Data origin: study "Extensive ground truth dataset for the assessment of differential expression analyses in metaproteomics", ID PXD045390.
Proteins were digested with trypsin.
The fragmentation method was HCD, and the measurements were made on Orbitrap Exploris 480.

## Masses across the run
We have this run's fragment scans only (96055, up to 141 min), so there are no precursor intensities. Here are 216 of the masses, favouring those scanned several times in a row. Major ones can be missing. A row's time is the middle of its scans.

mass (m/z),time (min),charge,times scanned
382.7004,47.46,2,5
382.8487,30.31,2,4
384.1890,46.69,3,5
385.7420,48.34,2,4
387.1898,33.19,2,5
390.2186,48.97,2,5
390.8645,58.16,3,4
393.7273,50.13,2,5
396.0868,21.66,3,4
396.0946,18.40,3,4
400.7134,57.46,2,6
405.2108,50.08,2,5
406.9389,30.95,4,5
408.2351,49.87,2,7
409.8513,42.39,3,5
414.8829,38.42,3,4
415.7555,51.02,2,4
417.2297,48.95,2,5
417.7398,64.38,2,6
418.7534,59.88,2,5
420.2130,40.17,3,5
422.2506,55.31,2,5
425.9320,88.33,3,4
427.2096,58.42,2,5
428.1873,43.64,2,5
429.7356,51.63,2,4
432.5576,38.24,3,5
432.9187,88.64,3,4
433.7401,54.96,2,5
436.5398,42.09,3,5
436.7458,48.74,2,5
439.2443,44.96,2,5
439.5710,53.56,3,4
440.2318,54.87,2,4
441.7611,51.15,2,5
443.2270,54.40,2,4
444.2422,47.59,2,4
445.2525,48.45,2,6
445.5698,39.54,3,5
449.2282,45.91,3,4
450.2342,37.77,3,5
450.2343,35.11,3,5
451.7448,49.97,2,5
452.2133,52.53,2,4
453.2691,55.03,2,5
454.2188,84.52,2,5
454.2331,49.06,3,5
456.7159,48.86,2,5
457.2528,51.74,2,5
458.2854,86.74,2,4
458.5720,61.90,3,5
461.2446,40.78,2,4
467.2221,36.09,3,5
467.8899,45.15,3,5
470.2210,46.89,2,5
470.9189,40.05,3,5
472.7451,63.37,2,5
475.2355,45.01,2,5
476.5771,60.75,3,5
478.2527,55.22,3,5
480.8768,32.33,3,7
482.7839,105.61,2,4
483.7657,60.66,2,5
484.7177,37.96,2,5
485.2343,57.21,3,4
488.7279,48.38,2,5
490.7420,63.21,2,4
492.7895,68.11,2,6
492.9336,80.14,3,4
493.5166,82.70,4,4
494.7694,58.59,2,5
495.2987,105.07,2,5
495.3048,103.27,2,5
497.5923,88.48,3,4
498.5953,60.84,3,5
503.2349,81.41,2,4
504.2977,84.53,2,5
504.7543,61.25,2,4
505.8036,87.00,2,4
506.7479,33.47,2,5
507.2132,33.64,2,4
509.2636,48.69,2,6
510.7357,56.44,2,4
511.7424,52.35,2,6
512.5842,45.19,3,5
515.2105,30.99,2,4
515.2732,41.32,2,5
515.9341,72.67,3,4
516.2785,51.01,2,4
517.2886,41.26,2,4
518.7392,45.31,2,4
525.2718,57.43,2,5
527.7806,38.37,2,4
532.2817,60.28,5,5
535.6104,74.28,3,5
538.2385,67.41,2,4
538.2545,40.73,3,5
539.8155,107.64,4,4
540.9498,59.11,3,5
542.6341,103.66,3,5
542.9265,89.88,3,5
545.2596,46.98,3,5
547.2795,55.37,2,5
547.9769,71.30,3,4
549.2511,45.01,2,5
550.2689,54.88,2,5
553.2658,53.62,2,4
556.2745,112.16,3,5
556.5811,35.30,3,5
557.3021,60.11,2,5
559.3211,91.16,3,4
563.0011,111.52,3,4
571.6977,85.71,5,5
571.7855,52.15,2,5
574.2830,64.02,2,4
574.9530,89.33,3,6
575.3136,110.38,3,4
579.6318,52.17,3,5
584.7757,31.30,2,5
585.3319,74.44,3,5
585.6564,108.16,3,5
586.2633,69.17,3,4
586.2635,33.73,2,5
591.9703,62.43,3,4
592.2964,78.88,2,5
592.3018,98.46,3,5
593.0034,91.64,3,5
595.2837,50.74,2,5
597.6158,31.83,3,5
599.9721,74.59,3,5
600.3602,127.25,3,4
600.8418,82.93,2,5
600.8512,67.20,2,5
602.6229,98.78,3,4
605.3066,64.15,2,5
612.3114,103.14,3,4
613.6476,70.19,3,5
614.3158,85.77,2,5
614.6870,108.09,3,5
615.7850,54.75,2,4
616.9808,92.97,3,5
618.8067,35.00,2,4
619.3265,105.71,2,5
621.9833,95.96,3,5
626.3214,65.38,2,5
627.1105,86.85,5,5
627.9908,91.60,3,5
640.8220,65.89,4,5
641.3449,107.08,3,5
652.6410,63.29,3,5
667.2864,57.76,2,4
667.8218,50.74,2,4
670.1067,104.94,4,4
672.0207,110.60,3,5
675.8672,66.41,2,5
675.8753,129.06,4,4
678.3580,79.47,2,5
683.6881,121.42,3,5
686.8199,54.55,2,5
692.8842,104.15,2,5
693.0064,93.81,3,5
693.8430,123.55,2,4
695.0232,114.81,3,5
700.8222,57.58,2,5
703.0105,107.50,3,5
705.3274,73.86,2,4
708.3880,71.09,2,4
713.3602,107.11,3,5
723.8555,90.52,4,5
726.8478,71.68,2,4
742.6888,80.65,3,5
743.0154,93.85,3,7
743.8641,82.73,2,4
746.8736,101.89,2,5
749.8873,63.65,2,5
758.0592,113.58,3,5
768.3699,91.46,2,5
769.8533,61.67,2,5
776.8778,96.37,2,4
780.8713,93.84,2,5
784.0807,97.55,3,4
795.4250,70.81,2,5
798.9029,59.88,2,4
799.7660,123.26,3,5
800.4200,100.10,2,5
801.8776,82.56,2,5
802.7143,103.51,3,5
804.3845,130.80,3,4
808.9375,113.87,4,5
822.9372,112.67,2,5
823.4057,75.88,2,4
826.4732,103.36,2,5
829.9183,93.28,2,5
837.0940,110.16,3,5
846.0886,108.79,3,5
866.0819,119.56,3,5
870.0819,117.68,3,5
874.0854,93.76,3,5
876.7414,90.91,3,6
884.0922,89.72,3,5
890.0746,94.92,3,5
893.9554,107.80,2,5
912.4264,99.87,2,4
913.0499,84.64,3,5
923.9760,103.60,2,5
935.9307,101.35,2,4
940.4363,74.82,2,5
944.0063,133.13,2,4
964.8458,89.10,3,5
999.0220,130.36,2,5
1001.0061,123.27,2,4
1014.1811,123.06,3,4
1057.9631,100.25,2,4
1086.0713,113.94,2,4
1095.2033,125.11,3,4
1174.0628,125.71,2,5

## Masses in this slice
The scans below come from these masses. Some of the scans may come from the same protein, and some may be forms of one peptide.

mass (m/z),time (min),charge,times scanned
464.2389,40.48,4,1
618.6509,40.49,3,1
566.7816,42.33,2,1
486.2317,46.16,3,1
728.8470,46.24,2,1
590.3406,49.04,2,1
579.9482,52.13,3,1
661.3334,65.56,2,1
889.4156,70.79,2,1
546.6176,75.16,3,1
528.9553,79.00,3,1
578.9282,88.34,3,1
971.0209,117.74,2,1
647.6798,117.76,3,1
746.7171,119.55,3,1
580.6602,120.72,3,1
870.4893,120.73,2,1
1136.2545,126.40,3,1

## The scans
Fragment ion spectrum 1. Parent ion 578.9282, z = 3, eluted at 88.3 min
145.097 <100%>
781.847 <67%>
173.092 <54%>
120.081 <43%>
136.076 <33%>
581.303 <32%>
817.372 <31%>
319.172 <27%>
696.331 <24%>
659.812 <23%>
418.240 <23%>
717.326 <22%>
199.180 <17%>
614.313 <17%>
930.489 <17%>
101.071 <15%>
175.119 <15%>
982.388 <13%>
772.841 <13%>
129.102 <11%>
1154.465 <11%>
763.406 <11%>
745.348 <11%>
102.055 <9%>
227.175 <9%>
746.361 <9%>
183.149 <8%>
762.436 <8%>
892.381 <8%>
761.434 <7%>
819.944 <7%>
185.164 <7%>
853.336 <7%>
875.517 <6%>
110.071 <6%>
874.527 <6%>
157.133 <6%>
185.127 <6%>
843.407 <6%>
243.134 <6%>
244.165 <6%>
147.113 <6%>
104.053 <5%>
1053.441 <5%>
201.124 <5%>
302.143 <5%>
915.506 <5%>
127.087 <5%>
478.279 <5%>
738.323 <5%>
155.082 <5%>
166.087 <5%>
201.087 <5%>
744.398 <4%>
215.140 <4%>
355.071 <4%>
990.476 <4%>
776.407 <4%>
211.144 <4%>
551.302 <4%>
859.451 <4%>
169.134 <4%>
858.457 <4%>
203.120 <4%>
Ranked matches:
1. TAEDGRDFFDYVSGR: confident, 99%
Peak annotations:
102.06: imm. E
120.08: imm. F
136.08: imm. Y
145.10: a2+
155.08: b2-H2O+
173.09: b2+
175.12: y1+
201.09: AE internal
302.14: y3-NH3+
319.17: y3+
418.24: y4+
581.30: y5+
659.81: y11++
696.33: y6+
717.33: y12++
772.84: y13-H2O++
781.85: y13++
817.37: y14++
843.41: y7+
892.38: b8+
990.48: y8+
1154.47: b10+

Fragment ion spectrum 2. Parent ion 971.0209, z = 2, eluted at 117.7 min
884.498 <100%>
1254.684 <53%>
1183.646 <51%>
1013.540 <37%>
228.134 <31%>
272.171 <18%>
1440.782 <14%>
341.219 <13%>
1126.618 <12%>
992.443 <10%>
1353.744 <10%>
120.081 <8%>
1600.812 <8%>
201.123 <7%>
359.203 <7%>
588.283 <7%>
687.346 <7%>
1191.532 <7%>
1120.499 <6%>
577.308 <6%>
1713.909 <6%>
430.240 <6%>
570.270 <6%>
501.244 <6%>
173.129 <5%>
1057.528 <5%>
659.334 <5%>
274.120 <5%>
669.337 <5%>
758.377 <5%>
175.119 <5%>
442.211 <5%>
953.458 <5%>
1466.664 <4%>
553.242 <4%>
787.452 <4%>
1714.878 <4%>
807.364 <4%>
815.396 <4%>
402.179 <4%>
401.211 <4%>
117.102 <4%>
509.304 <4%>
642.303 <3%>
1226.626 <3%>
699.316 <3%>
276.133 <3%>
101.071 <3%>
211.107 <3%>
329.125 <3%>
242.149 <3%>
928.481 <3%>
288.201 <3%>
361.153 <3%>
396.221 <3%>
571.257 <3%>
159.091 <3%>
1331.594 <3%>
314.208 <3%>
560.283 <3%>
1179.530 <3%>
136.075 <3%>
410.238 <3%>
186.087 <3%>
Ranked matches:
1. VQLC[+57.0215]SVAGLEPPLFASPR: confident, 99%
Peak annotations:
101.07: imm. Q
120.08: imm. F
175.12: y1+
211.11: b2-NH3+
228.13: b2+
242.15: QL internal
272.17: y2+
274.12: LC[+57.0215] internal
341.22: b3+
359.20: y3+
361.15: LC[+57.0215]S internal
402.18: QLC[+57.0215] internal
430.24: y4+
501.24: b4+
560.28: y5-NH3+
570.27: b5-H2O+
571.26: b5-NH3+
577.31: y5+
588.28: b5+
669.34: b6-H2O+
687.35: b6+
758.38: b7+
787.45: y7+
815.40: b8+
884.50: y8+
928.48: b9+
1013.54: y9+
1057.53: b10+
1126.62: y10+
1183.65: y11+
1254.68: y12+
1353.74: y13+
1440.78: y14+
1600.81: y15+
1713.91: y16+
Likely also present: TVLAETEDTWQGIFQAQGQNYEEPR [z=3] - b2+ 201.12, b3+ 314.21, y3+ 401.21, y6+ 807.36, y8+ 992.44, y9+ 1120.50, y10+ 1191.53, y12+ 1466.66

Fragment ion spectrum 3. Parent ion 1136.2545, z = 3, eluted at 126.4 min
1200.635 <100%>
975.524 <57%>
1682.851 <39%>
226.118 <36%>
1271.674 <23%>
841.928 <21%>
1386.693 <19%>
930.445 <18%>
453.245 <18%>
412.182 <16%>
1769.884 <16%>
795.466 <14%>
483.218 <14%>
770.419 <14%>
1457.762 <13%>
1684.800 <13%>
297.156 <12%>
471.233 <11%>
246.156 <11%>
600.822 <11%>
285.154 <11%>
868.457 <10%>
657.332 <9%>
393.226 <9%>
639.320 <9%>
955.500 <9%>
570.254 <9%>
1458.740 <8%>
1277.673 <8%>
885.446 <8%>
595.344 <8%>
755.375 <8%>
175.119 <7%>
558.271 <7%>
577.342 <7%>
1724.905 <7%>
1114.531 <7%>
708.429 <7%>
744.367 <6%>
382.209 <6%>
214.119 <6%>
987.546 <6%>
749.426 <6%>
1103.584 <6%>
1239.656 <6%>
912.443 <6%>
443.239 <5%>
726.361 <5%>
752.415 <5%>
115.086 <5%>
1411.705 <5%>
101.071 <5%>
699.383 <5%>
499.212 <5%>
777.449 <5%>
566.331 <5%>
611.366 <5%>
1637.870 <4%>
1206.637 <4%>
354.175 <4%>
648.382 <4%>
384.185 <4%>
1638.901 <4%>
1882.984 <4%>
Ranked matches:
1. AAAAWSVLC[+57.0215]PSPSLLLSPQADAPQPETAALFAR: confident, 99%
Peak annotations:
101.07: imm. Q
115.09: a2+
175.12: y1+
214.12: b3+
226.12: PQ internal
246.16: y2+
285.15: b4+
297.16: PQA internal
384.19: SPQA internal
393.23: y3+
412.18: PQAD internal
443.24: a5+
471.23: b5+
483.22: PQADA internal
558.27: b6+
577.34: y5+
595.34: PSPSLL internal
600.82: y11++
639.32: b7-H2O+
648.38: y6+
657.33: b7+
749.43: y7+
752.42: b8-H2O+
770.42: b8+
841.93: y16++
885.45: y17++
912.44: b9-H2O+
930.45: b9+
975.52: y9+
1103.58: y10+
1114.53: b11+
1200.64: y11+
1271.67: y12+
1386.69: y13+
1411.71: b14+
1637.87: b16+
1682.85: y16+
1724.91: b17+
1769.88: y17+
1882.98: y18+

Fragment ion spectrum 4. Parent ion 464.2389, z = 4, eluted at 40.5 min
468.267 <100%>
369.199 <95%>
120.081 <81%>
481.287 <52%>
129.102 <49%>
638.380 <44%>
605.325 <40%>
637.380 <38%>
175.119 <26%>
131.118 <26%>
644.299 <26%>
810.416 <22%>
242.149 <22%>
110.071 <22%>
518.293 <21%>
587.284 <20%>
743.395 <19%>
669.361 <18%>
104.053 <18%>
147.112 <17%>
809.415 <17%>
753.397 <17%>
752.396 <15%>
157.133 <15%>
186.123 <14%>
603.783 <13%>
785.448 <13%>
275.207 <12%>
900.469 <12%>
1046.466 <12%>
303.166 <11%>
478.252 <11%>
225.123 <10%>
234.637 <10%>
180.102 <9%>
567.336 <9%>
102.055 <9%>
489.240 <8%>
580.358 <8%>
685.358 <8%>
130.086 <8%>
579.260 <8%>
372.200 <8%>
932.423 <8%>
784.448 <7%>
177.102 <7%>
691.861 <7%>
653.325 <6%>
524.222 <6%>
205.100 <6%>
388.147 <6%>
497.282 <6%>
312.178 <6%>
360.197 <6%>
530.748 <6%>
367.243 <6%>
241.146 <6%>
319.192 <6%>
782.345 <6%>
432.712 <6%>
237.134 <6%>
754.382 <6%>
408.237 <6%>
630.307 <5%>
Ranked matches:
1. LQAVHHDVTGDNVVGHR: confident, 99%
Peak annotations:
110.07: imm. H
175.12: y1+
225.12: b2-NH3+
234.64: y4++
242.15: b2+
312.18: y2+
369.20: y3+
388.15: TGDN internal
468.27: y4+
567.34: y5+
587.28: b11++
644.30: b12++
653.33: y12++
900.47: b8+
Likely also present: RPLNVGFSGGEKK [z=3] - y1+ 147.11, y2+ 275.21, b3+ 367.24, b4+ 481.29, y5+ 518.29, b5+ 580.36, y6+ 605.33, b6+ 637.38, y7+ 752.40, b7+ 784.45, y8+ 809.42

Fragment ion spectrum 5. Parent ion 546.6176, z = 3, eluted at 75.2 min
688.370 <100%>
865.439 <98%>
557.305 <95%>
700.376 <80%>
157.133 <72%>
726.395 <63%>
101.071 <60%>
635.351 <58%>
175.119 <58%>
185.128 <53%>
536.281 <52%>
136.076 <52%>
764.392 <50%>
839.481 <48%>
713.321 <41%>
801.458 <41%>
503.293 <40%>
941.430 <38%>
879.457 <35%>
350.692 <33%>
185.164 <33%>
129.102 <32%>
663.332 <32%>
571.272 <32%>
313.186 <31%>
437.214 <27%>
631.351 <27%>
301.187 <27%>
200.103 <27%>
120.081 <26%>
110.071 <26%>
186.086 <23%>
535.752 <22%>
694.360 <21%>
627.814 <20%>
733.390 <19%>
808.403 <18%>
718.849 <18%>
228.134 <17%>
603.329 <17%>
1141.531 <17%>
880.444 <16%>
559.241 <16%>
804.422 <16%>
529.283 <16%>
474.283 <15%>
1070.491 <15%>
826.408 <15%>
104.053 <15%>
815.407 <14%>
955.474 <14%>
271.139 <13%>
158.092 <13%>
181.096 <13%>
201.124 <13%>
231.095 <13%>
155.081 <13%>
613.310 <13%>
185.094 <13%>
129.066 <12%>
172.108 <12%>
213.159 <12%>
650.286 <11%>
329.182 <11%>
Ranked matches:
1. LAQALADFNHPGLDR: confident, 99%
Peak annotations:
101.07: imm. Q
110.07: imm. H
120.08: imm. F
157.13: a2+
158.09: y1-NH3+
175.12: y1+
185.13: b2+
271.14: AQA internal
313.19: b3+
535.75: y9++
557.31: y5+
571.27: y10++
627.81: y11++
663.33: y12++
694.36: y6+
718.85: y13-NH3++
808.40: y7+
955.47: y8+
1070.49: y9+
1141.53: y10+
Likely also present: AGVTEVVFDR [z=2] - b2+ 129.07, b3+ 228.13, b4+ 329.18, y3+ 437.21, y4+ 536.28, y5+ 635.35, y6+ 764.39, y7+ 865.44

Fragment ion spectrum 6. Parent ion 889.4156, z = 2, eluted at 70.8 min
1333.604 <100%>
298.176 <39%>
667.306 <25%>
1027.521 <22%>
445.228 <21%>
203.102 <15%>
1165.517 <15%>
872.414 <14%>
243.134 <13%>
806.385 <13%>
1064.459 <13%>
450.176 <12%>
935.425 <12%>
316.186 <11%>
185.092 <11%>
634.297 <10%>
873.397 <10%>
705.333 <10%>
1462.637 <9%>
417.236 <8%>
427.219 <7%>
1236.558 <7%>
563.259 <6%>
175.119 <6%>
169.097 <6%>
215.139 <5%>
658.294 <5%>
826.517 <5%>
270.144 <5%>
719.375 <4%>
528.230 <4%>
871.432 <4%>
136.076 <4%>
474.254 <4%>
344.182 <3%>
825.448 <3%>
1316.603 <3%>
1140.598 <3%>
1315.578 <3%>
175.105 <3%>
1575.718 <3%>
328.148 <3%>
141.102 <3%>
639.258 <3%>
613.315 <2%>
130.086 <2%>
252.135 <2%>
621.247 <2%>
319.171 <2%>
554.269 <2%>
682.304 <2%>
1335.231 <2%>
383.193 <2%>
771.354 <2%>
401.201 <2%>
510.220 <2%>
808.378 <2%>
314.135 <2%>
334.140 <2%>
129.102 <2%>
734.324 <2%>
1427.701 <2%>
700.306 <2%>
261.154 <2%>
Ranked matches:
1. TTLEPATEETAAIC[+57.0215]DR: confident, 99%
Peak annotations:
141.10: PA-CO internal
169.10: PA internal
175.11: a2+
175.12: y1+
185.09: b2-H2O+
203.10: b2+
215.14: TL internal
243.13: LE internal
252.14: PAT-H2O internal
270.14: PAT internal
298.18: b3-H2O+
316.19: b3+
344.18: TLE internal
417.24: a4+
427.22: b4-H2O+
445.23: b4+
450.18: y3+
528.23: PATEE internal
563.26: y4+
613.32: b6+
634.30: y5+
658.29: y12-H2O++
667.31: y12++
705.33: y6+
806.39: y7+
935.43: y8+
1064.46: y9+
1165.52: y10+
1236.56: y11+
1333.60: y12+
1462.64: y13+
1575.72: y14+
Likely also present: STYTDALPGYVHPETK [z=2] - y4+ 474.25, b6+ 639.26, y9+ 1027.52, y10+ 1140.60

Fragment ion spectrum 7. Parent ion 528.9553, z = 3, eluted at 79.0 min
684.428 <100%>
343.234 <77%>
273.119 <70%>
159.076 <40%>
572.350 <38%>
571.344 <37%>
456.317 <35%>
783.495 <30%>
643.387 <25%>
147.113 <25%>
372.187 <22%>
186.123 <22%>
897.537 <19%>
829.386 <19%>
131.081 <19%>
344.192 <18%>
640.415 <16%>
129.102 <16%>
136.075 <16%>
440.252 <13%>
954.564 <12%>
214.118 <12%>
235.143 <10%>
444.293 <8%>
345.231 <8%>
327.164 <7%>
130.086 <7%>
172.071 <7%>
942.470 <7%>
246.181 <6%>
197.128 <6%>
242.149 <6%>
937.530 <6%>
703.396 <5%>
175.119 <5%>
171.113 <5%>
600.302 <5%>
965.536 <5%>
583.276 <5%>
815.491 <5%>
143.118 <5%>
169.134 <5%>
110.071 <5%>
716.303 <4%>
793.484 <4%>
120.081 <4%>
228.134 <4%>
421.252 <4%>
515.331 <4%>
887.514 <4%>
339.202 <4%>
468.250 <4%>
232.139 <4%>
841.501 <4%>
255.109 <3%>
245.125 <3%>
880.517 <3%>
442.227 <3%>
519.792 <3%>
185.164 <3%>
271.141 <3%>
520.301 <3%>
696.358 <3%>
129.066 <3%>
Ranked matches:
1. YVGGHSDLIAGAVLGR: confident, 99%
Peak annotations:
110.07: imm. H
136.08: imm. Y
175.12: y1+
232.14: y2+
235.14: a2+
245.13: b2-H2O+
444.29: y4+
515.33: y5+
572.35: y6+
643.39: y7+
716.30: b7+
829.39: b8+
942.47: b9+
Likely also present: TGNVLDIPVK [z=2] - y1+ 147.11, b2+ 159.08, y2+ 246.18, b3+ 273.12, y3+ 343.23, b4+ 372.19, y4+ 456.32, y5+ 571.34, b6+ 600.30, y6+ 684.43, y7+ 783.50, y8+ 897.54, y9+ 954.56

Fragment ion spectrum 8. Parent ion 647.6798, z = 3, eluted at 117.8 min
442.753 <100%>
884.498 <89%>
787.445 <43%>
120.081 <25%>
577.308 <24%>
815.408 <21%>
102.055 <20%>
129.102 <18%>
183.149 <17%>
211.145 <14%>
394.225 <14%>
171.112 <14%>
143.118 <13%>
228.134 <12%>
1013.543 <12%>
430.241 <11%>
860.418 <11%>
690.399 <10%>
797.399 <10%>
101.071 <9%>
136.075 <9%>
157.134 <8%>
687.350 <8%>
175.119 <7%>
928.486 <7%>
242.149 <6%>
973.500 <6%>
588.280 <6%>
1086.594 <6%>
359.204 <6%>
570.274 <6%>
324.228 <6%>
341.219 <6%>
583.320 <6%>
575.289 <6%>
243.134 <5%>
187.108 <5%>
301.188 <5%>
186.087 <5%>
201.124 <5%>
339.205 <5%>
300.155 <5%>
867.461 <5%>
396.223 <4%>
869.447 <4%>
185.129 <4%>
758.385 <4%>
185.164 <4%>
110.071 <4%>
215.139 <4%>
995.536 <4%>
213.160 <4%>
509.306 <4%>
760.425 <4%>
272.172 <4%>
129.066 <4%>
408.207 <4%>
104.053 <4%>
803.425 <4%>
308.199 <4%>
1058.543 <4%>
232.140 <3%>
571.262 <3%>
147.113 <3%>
The same neutral mass as scan 2, at another charge and at about the same time. Recurring here: that scan's y1+, y2+, y3+, y4+, y5+, y7+, y8+ and y9+.
Ranked matches:
1. VQLC[+57.0215]SVAGLEPPLFASPR: confident, 99%
Peak annotations:
101.07: imm. Q
102.06: imm. E
120.08: imm. F
129.07: AG internal
143.12: VA-CO internal
171.11: VA internal
175.12: y1+
183.15: PL-CO internal
187.11: SV internal
211.15: PL internal
215.14: LE-CO internal
228.13: b2+
242.15: QL internal
243.13: LE internal
272.17: y2+
300.16: GLE internal
308.20: PPL internal
341.22: b3+
359.20: y3+
394.23: y7++
430.24: y4+
442.75: y8++
570.27: b5-H2O+
577.31: y5+
583.32: y11-H2O++
588.28: b5+
687.35: b6+
690.40: y6+
758.39: b7+
787.45: y7+
797.40: b8-H2O+
815.41: b8+
884.50: y8+
928.49: b9+
995.54: y9-H2O+
1013.54: y9+

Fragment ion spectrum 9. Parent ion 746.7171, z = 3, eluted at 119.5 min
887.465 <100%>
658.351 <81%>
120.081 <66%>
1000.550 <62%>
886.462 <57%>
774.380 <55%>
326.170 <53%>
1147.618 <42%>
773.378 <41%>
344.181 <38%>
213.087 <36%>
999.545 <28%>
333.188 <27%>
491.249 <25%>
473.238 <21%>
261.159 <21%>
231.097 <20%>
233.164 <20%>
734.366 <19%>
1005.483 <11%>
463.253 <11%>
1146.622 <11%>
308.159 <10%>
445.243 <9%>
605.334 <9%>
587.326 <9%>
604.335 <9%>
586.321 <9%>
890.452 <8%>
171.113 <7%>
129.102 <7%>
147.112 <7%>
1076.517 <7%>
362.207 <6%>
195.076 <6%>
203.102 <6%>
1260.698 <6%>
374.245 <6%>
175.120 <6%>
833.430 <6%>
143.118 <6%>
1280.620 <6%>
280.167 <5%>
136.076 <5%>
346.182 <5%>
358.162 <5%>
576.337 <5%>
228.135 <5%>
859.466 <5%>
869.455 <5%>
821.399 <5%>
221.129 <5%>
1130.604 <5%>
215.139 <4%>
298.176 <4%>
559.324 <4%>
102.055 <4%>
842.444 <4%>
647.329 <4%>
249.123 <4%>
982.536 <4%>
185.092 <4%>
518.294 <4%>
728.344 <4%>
Ranked matches:
1. TFLNLGAAAVGFADGVSEGSVQK: confident, 99%
Peak annotations:
102.06: imm. E
120.08: imm. F
129.10: y1-H2O+
147.11: y1+
221.13: a2+
249.12: b2+
362.21: b3+
374.25: y3+
518.29: y5+
647.33: y6+
734.37: y7+
833.43: y8+
842.44: b9-NH3+
859.47: b9+
890.45: y9+
1005.48: y10+
1076.52: y11+
1280.62: y13+
Likely also present: ETLFIIDPIDGTR [z=2] - y1+ 175.12, b2+ 231.10, y3+ 333.19, b3+ 344.18, b4+ 491.25, b5+ 604.34, y6+ 658.35, y7+ 773.38, y8+ 886.46, y9+ 999.55

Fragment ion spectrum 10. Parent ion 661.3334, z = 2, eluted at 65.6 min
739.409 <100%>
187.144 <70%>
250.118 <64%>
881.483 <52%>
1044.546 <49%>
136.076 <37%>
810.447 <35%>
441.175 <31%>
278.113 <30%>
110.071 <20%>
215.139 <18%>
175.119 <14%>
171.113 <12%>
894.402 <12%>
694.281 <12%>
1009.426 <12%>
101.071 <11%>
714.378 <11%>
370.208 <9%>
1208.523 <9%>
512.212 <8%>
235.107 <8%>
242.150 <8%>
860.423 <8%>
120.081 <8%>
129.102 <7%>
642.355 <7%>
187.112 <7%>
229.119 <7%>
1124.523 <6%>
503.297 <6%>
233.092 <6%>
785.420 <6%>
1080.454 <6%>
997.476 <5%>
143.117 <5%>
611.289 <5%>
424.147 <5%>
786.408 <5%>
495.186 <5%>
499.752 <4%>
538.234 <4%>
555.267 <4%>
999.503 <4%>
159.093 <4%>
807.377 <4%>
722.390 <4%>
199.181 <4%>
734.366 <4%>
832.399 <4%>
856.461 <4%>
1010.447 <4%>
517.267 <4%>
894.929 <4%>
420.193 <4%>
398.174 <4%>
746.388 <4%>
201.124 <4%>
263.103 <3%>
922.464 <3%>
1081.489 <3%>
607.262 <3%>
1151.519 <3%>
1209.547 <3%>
Ranked matches:
1. NYYAAPPQIER: confident, 99%
Peak annotations:
101.07: imm. Q
136.08: imm. Y
175.12: y1+
235.11: YA internal
242.15: QI internal
250.12: a2+
278.11: b2+
370.21: y6++
424.15: b3-NH3+
441.18: b3+
495.19: b4-NH3+
512.21: b4+
642.36: y5+
739.41: y6+
810.45: y7+
881.48: y8+
1044.55: y9+

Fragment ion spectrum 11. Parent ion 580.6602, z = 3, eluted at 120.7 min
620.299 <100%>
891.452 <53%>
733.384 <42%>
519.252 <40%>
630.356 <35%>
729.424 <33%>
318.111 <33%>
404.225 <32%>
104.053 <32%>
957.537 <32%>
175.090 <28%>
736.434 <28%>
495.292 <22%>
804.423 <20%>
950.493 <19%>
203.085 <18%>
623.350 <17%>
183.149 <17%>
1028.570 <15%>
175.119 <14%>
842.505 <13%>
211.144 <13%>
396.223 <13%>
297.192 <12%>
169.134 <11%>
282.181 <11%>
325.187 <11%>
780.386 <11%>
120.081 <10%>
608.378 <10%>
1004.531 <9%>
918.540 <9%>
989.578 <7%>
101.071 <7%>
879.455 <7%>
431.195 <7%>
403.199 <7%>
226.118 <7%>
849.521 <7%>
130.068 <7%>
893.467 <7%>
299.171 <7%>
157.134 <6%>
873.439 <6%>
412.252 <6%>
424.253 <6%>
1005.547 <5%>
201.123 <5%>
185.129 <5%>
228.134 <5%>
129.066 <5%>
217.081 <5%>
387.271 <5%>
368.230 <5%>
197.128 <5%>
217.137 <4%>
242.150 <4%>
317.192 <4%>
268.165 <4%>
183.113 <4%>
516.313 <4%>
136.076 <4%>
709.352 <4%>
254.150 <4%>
Ranked matches:
1. AGPVAVQLLSAITDSAAR: confident, 99%
Peak annotations:
101.07: a2+
129.07: b2+
157.13: AI-CO internal
169.13: PV-CO internal
175.12: y1+
183.11: LS-H2O internal
185.13: AI internal
197.13: PV internal
201.12: LS internal
217.08: TD internal
226.12: b3+
228.13: VQ internal
242.15: QL internal
254.15: GPV internal
268.17: PVA internal
297.19: a4+
299.17: AVQ internal
317.19: y3+
325.19: b4+
368.23: a5+
396.22: b5+
404.23: y4+
412.25: AVQL internal
495.29: b6+
519.25: y5+
608.38: PVAVQL internal
620.30: y6+
623.35: b7+
733.38: y7+
736.43: b8+
804.42: y8+
849.52: b9+
873.44: y9-H2O+
891.45: y9+
918.54: b10-H2O+
989.58: b11-H2O+
1004.53: y10+

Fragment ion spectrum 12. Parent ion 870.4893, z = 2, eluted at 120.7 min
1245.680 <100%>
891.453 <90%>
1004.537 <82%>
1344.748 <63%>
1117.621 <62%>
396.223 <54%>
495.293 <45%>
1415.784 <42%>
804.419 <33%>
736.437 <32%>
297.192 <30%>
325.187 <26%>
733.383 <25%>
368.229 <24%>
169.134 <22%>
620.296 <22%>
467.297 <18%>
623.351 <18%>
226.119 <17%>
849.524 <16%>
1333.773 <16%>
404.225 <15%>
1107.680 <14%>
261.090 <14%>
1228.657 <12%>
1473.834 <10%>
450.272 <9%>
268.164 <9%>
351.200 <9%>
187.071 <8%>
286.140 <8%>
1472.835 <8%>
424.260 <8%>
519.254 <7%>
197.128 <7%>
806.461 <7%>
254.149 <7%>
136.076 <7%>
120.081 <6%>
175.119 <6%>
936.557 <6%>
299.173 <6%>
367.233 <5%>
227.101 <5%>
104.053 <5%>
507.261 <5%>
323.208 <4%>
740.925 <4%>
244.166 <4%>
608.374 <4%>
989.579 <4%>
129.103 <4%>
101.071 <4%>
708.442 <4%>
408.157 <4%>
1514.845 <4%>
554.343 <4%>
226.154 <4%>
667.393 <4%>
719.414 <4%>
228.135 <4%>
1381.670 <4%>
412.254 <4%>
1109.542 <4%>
The same neutral mass as scan 11, in a different charge state and at about the same time. Recurring here: that scan's y1+, y4+, y5+, y6+, y7+, y8+, y9+ and y10+.
Ranked matches:
1. AGPVAVQLLSAITDSAAR: confident, 99%
Peak annotations:
101.07: a2+
169.13: PV-CO internal
175.12: y1+
197.13: PV internal
226.12: b3+
228.14: VQ internal
254.15: GPV internal
268.16: PVA internal
297.19: a4+
299.17: AVQ internal
325.19: b4+
367.23: PVAV internal
368.23: a5+
396.22: b5+
404.23: y4+
412.25: AVQL internal
467.30: a6+
495.29: b6+
519.25: y5+
608.37: PVAVQL internal
620.30: y6+
623.35: b7+
708.44: a8+
719.41: b8-NH3+
733.38: y7+
736.44: b8+
804.42: y8+
806.46: y16++
849.52: b9+
891.45: y9+
936.56: b10+
989.58: b11-H2O+
1004.54: y10+
1117.62: y11+
1228.66: y12-NH3+
1245.68: y12+
1344.75: y13+
1415.78: y14+
1514.85: y15+

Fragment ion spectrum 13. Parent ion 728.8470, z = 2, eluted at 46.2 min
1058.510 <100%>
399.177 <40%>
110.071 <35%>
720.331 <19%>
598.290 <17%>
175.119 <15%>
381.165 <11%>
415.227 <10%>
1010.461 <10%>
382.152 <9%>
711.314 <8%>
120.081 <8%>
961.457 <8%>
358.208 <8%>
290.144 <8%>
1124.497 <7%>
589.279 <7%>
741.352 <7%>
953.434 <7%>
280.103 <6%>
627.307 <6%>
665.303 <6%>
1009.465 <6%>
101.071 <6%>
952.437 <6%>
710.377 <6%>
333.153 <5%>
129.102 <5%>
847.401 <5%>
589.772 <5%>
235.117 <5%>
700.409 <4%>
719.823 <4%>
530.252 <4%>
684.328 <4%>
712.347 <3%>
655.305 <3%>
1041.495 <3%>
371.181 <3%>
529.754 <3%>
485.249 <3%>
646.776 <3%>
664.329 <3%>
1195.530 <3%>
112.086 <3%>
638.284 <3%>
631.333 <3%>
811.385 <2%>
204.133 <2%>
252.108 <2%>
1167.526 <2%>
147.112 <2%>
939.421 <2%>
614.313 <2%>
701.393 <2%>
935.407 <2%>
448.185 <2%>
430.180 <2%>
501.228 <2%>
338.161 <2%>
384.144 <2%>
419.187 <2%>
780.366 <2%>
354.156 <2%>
Ranked matches:
1. FNHPNSEIVEDR: confident, 99%
Peak annotations:
110.07: imm. H
112.09: imm. R-NH3
120.08: imm. F
175.12: y1+
235.12: HP internal
252.11: NH internal
290.14: y2+
371.18: a3+
381.17: b3-H2O+
382.15: b3-NH3+
399.18: b3+
419.19: y3+
501.23: y4-NH3+
529.75: y9++
530.25: y9++ M+1
589.28: y10-H2O++
589.77: y10-NH3++
598.29: y10++
614.31: y5-NH3+
631.33: y5+
655.31: y11++
720.33: precursor-NH3++
847.40: y7+
939.42: b8+
961.46: y8+
1041.50: y9-NH3+
1058.51: y9+
1167.53: b10+

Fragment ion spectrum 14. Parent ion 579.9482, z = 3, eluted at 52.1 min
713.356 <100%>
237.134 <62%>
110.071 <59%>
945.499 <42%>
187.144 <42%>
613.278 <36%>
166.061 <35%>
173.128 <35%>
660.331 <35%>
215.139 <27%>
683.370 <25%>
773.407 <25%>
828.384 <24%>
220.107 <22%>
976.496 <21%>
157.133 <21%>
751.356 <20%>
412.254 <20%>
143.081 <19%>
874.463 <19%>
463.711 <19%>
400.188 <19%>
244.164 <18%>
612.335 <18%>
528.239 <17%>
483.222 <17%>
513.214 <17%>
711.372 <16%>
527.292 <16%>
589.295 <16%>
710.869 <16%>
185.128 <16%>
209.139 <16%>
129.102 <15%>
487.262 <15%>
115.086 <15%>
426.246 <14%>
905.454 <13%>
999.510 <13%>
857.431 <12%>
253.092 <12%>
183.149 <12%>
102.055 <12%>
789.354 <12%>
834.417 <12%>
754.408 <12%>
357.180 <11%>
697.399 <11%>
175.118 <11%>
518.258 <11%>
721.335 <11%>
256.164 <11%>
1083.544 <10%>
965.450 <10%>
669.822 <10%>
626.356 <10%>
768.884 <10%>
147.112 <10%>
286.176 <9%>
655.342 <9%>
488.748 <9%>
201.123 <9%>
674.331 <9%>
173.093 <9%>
Ranked matches:
1. VHYLPYHDPESPAGR: confident, 99%
Peak annotations:
102.06: imm. E
110.07: imm. H
175.12: y1+
209.14: a2+
237.13: b2+
357.18: y7++
483.22: y9++
487.26: y5+
613.28: y11++
669.82: b11++
713.36: y7+
751.36: y13++
773.41: b6+
828.38: y8+
965.45: y9+
Likely also present: AAEQQPISGTAAAEPAPK [z=3] - b2+ 143.08, y1+ 147.11, y2+ 244.16, y4+ 412.25, b5+ 528.24, y6+ 612.34, y7+ 683.37, y8+ 754.41, y11+ 999.51

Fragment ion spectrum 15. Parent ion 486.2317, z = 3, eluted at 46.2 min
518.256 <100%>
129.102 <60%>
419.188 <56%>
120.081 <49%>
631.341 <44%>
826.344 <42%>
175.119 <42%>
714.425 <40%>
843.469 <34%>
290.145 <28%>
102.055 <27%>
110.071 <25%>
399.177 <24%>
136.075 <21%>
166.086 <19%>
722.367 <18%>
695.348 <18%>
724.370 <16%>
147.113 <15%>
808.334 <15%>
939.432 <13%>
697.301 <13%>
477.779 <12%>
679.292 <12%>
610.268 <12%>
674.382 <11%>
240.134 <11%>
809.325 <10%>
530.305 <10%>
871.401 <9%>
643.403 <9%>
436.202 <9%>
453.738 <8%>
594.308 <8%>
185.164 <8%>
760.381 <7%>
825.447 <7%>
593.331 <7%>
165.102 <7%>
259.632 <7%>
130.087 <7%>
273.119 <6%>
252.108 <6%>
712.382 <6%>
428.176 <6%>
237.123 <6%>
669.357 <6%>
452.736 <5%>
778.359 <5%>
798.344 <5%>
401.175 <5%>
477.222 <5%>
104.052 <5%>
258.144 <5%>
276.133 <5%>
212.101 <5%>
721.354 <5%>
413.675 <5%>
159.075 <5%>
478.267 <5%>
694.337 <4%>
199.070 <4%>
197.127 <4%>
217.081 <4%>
The same neutral mass as scan 13, in a different charge state and at about the same time. Recurring here: that scan's b3+, b8+, y1+, y2+, y3+ and y5+.
Ranked matches:
1. FNHPNSEIVEDR: confident, 99%
Peak annotations:
102.06: imm. E
110.07: imm. H
120.08: imm. F
175.12: y1+
199.07: SE-H2O internal
212.10: PN internal
217.08: SE internal
252.11: NH internal
259.63: y4++
273.12: y2-NH3+
290.15: y2+
399.18: b3+
401.18: y3-H2O+
413.68: b7++
419.19: y3+
428.18: PNSE internal
518.26: y4+
610.27: b5+
631.34: y5+
679.29: b6-H2O+
697.30: b6+
760.38: y6+
808.33: b7-H2O+
809.33: b7-NH3+
826.34: b7+
939.43: b8+

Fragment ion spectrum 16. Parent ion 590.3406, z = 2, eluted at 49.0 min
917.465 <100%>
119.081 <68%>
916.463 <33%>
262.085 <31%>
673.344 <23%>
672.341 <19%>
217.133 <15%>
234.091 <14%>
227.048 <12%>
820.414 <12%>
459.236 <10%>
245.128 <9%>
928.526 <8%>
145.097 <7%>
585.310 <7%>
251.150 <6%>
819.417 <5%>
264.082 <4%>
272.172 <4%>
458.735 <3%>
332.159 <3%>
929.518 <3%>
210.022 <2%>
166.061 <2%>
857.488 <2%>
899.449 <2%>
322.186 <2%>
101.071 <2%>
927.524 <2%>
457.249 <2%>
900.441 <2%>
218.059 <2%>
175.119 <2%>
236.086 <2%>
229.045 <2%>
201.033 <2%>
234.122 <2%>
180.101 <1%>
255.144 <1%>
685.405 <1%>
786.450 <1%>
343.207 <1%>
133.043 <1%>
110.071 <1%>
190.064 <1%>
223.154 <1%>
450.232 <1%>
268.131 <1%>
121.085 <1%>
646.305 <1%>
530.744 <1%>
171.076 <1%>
Ranked matches:
1. HLKSRQSAPR: leaning, 65%
Peak annotations:
101.07: imm. Q
110.07: imm. H
175.12: y1+
223.15: a2+
251.15: b2+
255.14: y2-NH3+
272.17: y2+
343.21: y3+
929.52: y8+
Likely also present: TC[+57.0215]PFSGANAPR [z=2] - b2+ 262.09, y4+ 457.25, y6+ 585.31, y7+ 672.34, y9+ 916.46

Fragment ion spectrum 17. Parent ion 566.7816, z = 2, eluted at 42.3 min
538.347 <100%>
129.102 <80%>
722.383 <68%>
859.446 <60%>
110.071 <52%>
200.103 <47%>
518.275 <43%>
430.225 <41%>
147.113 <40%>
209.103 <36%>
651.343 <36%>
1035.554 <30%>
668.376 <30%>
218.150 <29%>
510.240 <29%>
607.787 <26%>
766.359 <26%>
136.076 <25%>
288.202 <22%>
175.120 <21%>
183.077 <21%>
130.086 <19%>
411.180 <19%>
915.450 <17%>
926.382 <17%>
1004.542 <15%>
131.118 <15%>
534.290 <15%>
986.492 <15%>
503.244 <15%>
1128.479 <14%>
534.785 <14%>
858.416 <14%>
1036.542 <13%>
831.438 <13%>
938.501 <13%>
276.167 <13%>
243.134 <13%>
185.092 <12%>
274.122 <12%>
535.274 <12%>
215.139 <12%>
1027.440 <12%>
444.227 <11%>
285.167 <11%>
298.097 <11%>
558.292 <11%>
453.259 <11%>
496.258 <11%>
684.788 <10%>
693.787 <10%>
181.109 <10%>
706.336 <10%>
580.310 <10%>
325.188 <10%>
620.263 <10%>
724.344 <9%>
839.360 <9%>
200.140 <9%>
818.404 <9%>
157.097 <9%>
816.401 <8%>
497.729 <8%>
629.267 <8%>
Ranked matches:
1. IC[+57.0215]HAAYEIR: confident, 99%
Peak annotations:
110.07: imm. H
136.08: imm. Y
175.12: y1+
274.12: b2+
288.20: y2+
411.18: b3+
430.23: y7++
510.24: y8++
580.31: y4+
651.34: y5+
722.38: y6+
859.45: y7+

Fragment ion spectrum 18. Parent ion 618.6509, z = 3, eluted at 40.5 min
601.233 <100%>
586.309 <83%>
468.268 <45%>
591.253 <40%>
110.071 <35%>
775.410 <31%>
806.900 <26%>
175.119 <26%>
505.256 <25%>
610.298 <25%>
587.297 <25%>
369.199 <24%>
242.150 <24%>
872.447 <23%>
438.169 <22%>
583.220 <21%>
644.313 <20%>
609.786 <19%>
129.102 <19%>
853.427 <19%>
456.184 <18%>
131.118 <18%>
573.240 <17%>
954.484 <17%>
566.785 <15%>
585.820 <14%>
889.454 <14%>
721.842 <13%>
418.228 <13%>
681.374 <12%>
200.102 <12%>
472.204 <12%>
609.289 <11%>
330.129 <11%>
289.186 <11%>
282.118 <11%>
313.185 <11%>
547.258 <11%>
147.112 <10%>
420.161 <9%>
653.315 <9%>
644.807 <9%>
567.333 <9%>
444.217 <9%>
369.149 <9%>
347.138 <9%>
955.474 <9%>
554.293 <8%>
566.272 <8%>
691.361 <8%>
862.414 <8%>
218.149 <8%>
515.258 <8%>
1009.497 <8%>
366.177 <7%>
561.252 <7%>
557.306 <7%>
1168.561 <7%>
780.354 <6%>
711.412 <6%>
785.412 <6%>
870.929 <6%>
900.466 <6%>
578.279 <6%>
Same neutral mass as scan 4, at another charge and at about the same time. Recurring here: that scan's b8+, b11++, b12++, y1+, y3+, y4+, y5+ and y12++.
Ranked matches:
1. LQAVHHDVTGDNVVGHR: confident, 99%
Peak annotations:
110.07: imm. H
175.12: y1+
242.15: b2+
313.19: b3+
369.20: y3+
468.27: y4+
567.33: y5+
578.28: b11-H2O++
587.30: b11++
644.31: b12++
644.81: y12-NH3++
653.32: y12++
681.37: y6+
721.84: y13++
806.90: y15++
853.43: y8+
862.41: y16-NH3++
870.93: y16++
900.47: b8+
954.48: y9+
1168.56: y11+
Likely also present: VEHSEVLGPDR [z=2] - b3+ 366.18, y4+ 444.22, y5+ 557.31, y7+ 785.41, y8+ 872.45

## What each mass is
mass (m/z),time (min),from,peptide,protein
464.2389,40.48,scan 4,LQAVHHDVTGDNVVGHR,optF
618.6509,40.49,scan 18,LQAVHHDVTGDNVVGHR,optF
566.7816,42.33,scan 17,IC[+57.0215]HAAYEIR,optF
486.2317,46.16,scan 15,FNHPNSEIVEDR,Cystathionine gamma synathase/methionine gamma lyase (Q1M487)
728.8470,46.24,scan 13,FNHPNSEIVEDR,Cystathionine gamma synathase/methionine gamma lyase (Q1M487)
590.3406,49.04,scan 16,HLKSRQSAPR (uncertain),"a variant or close relative of optF, if the peptide is right"
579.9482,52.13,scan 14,VHYLPYHDPESPAGR,Cystathionine gamma synathase/methionine gamma lyase (Q1M487)
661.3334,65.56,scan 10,NYYAAPPQIER,optF
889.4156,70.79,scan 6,TTLEPATEETAAIC[+57.0215]DR,optF
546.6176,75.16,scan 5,LAQALADFNHPGLDR,optF
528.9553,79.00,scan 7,YVGGHSDLIAGAVLGR,Cystathionine gamma synathase/methionine gamma lyase (Q1M487)
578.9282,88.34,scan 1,TAEDGRDFFDYVSGR,Cystathionine gamma synathase/methionine gamma lyase (Q1M487)
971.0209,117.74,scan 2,VQLC[+57.0215]SVAGLEPPLFASPR,optF
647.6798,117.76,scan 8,VQLC[+57.0215]SVAGLEPPLFASPR,optF
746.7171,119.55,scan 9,TFLNLGAAAVGFADGVSEGSVQK,Cystathionine gamma synathase/methionine gamma lyase (Q1M487)
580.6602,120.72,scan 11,AGPVAVQLLSAITDSAAR,optF
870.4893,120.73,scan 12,AGPVAVQLLSAITDSAAR,optF
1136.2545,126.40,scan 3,AAAAWSVLC[+57.0215]PSPSLLLSPQADAPQPETAALFAR,optF

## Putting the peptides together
- Scans 1, 7, 9, 13, 14 and 15: 5 peptides of Cystathionine gamma synathase/methionine gamma lyase (pRL120373, Q1M487, Rhizobium johnstonii). These scans cover residues 50-64, 80-91, 142-164, 242-257 and 317-331 of its 427 residues.
- Scans 2, 3, 4, 5, 6, 8, 10, 11, 12, 17 and 18: 8 peptides of Aminotransferase (optF, Q1MMT1, Rhizobium johnstonii). These scans cover residues 60-68, 145-159, 168-185, 208-224, 503-553, 564-574 and 912-927 of its 973 residues. Scan 16 may belong here too.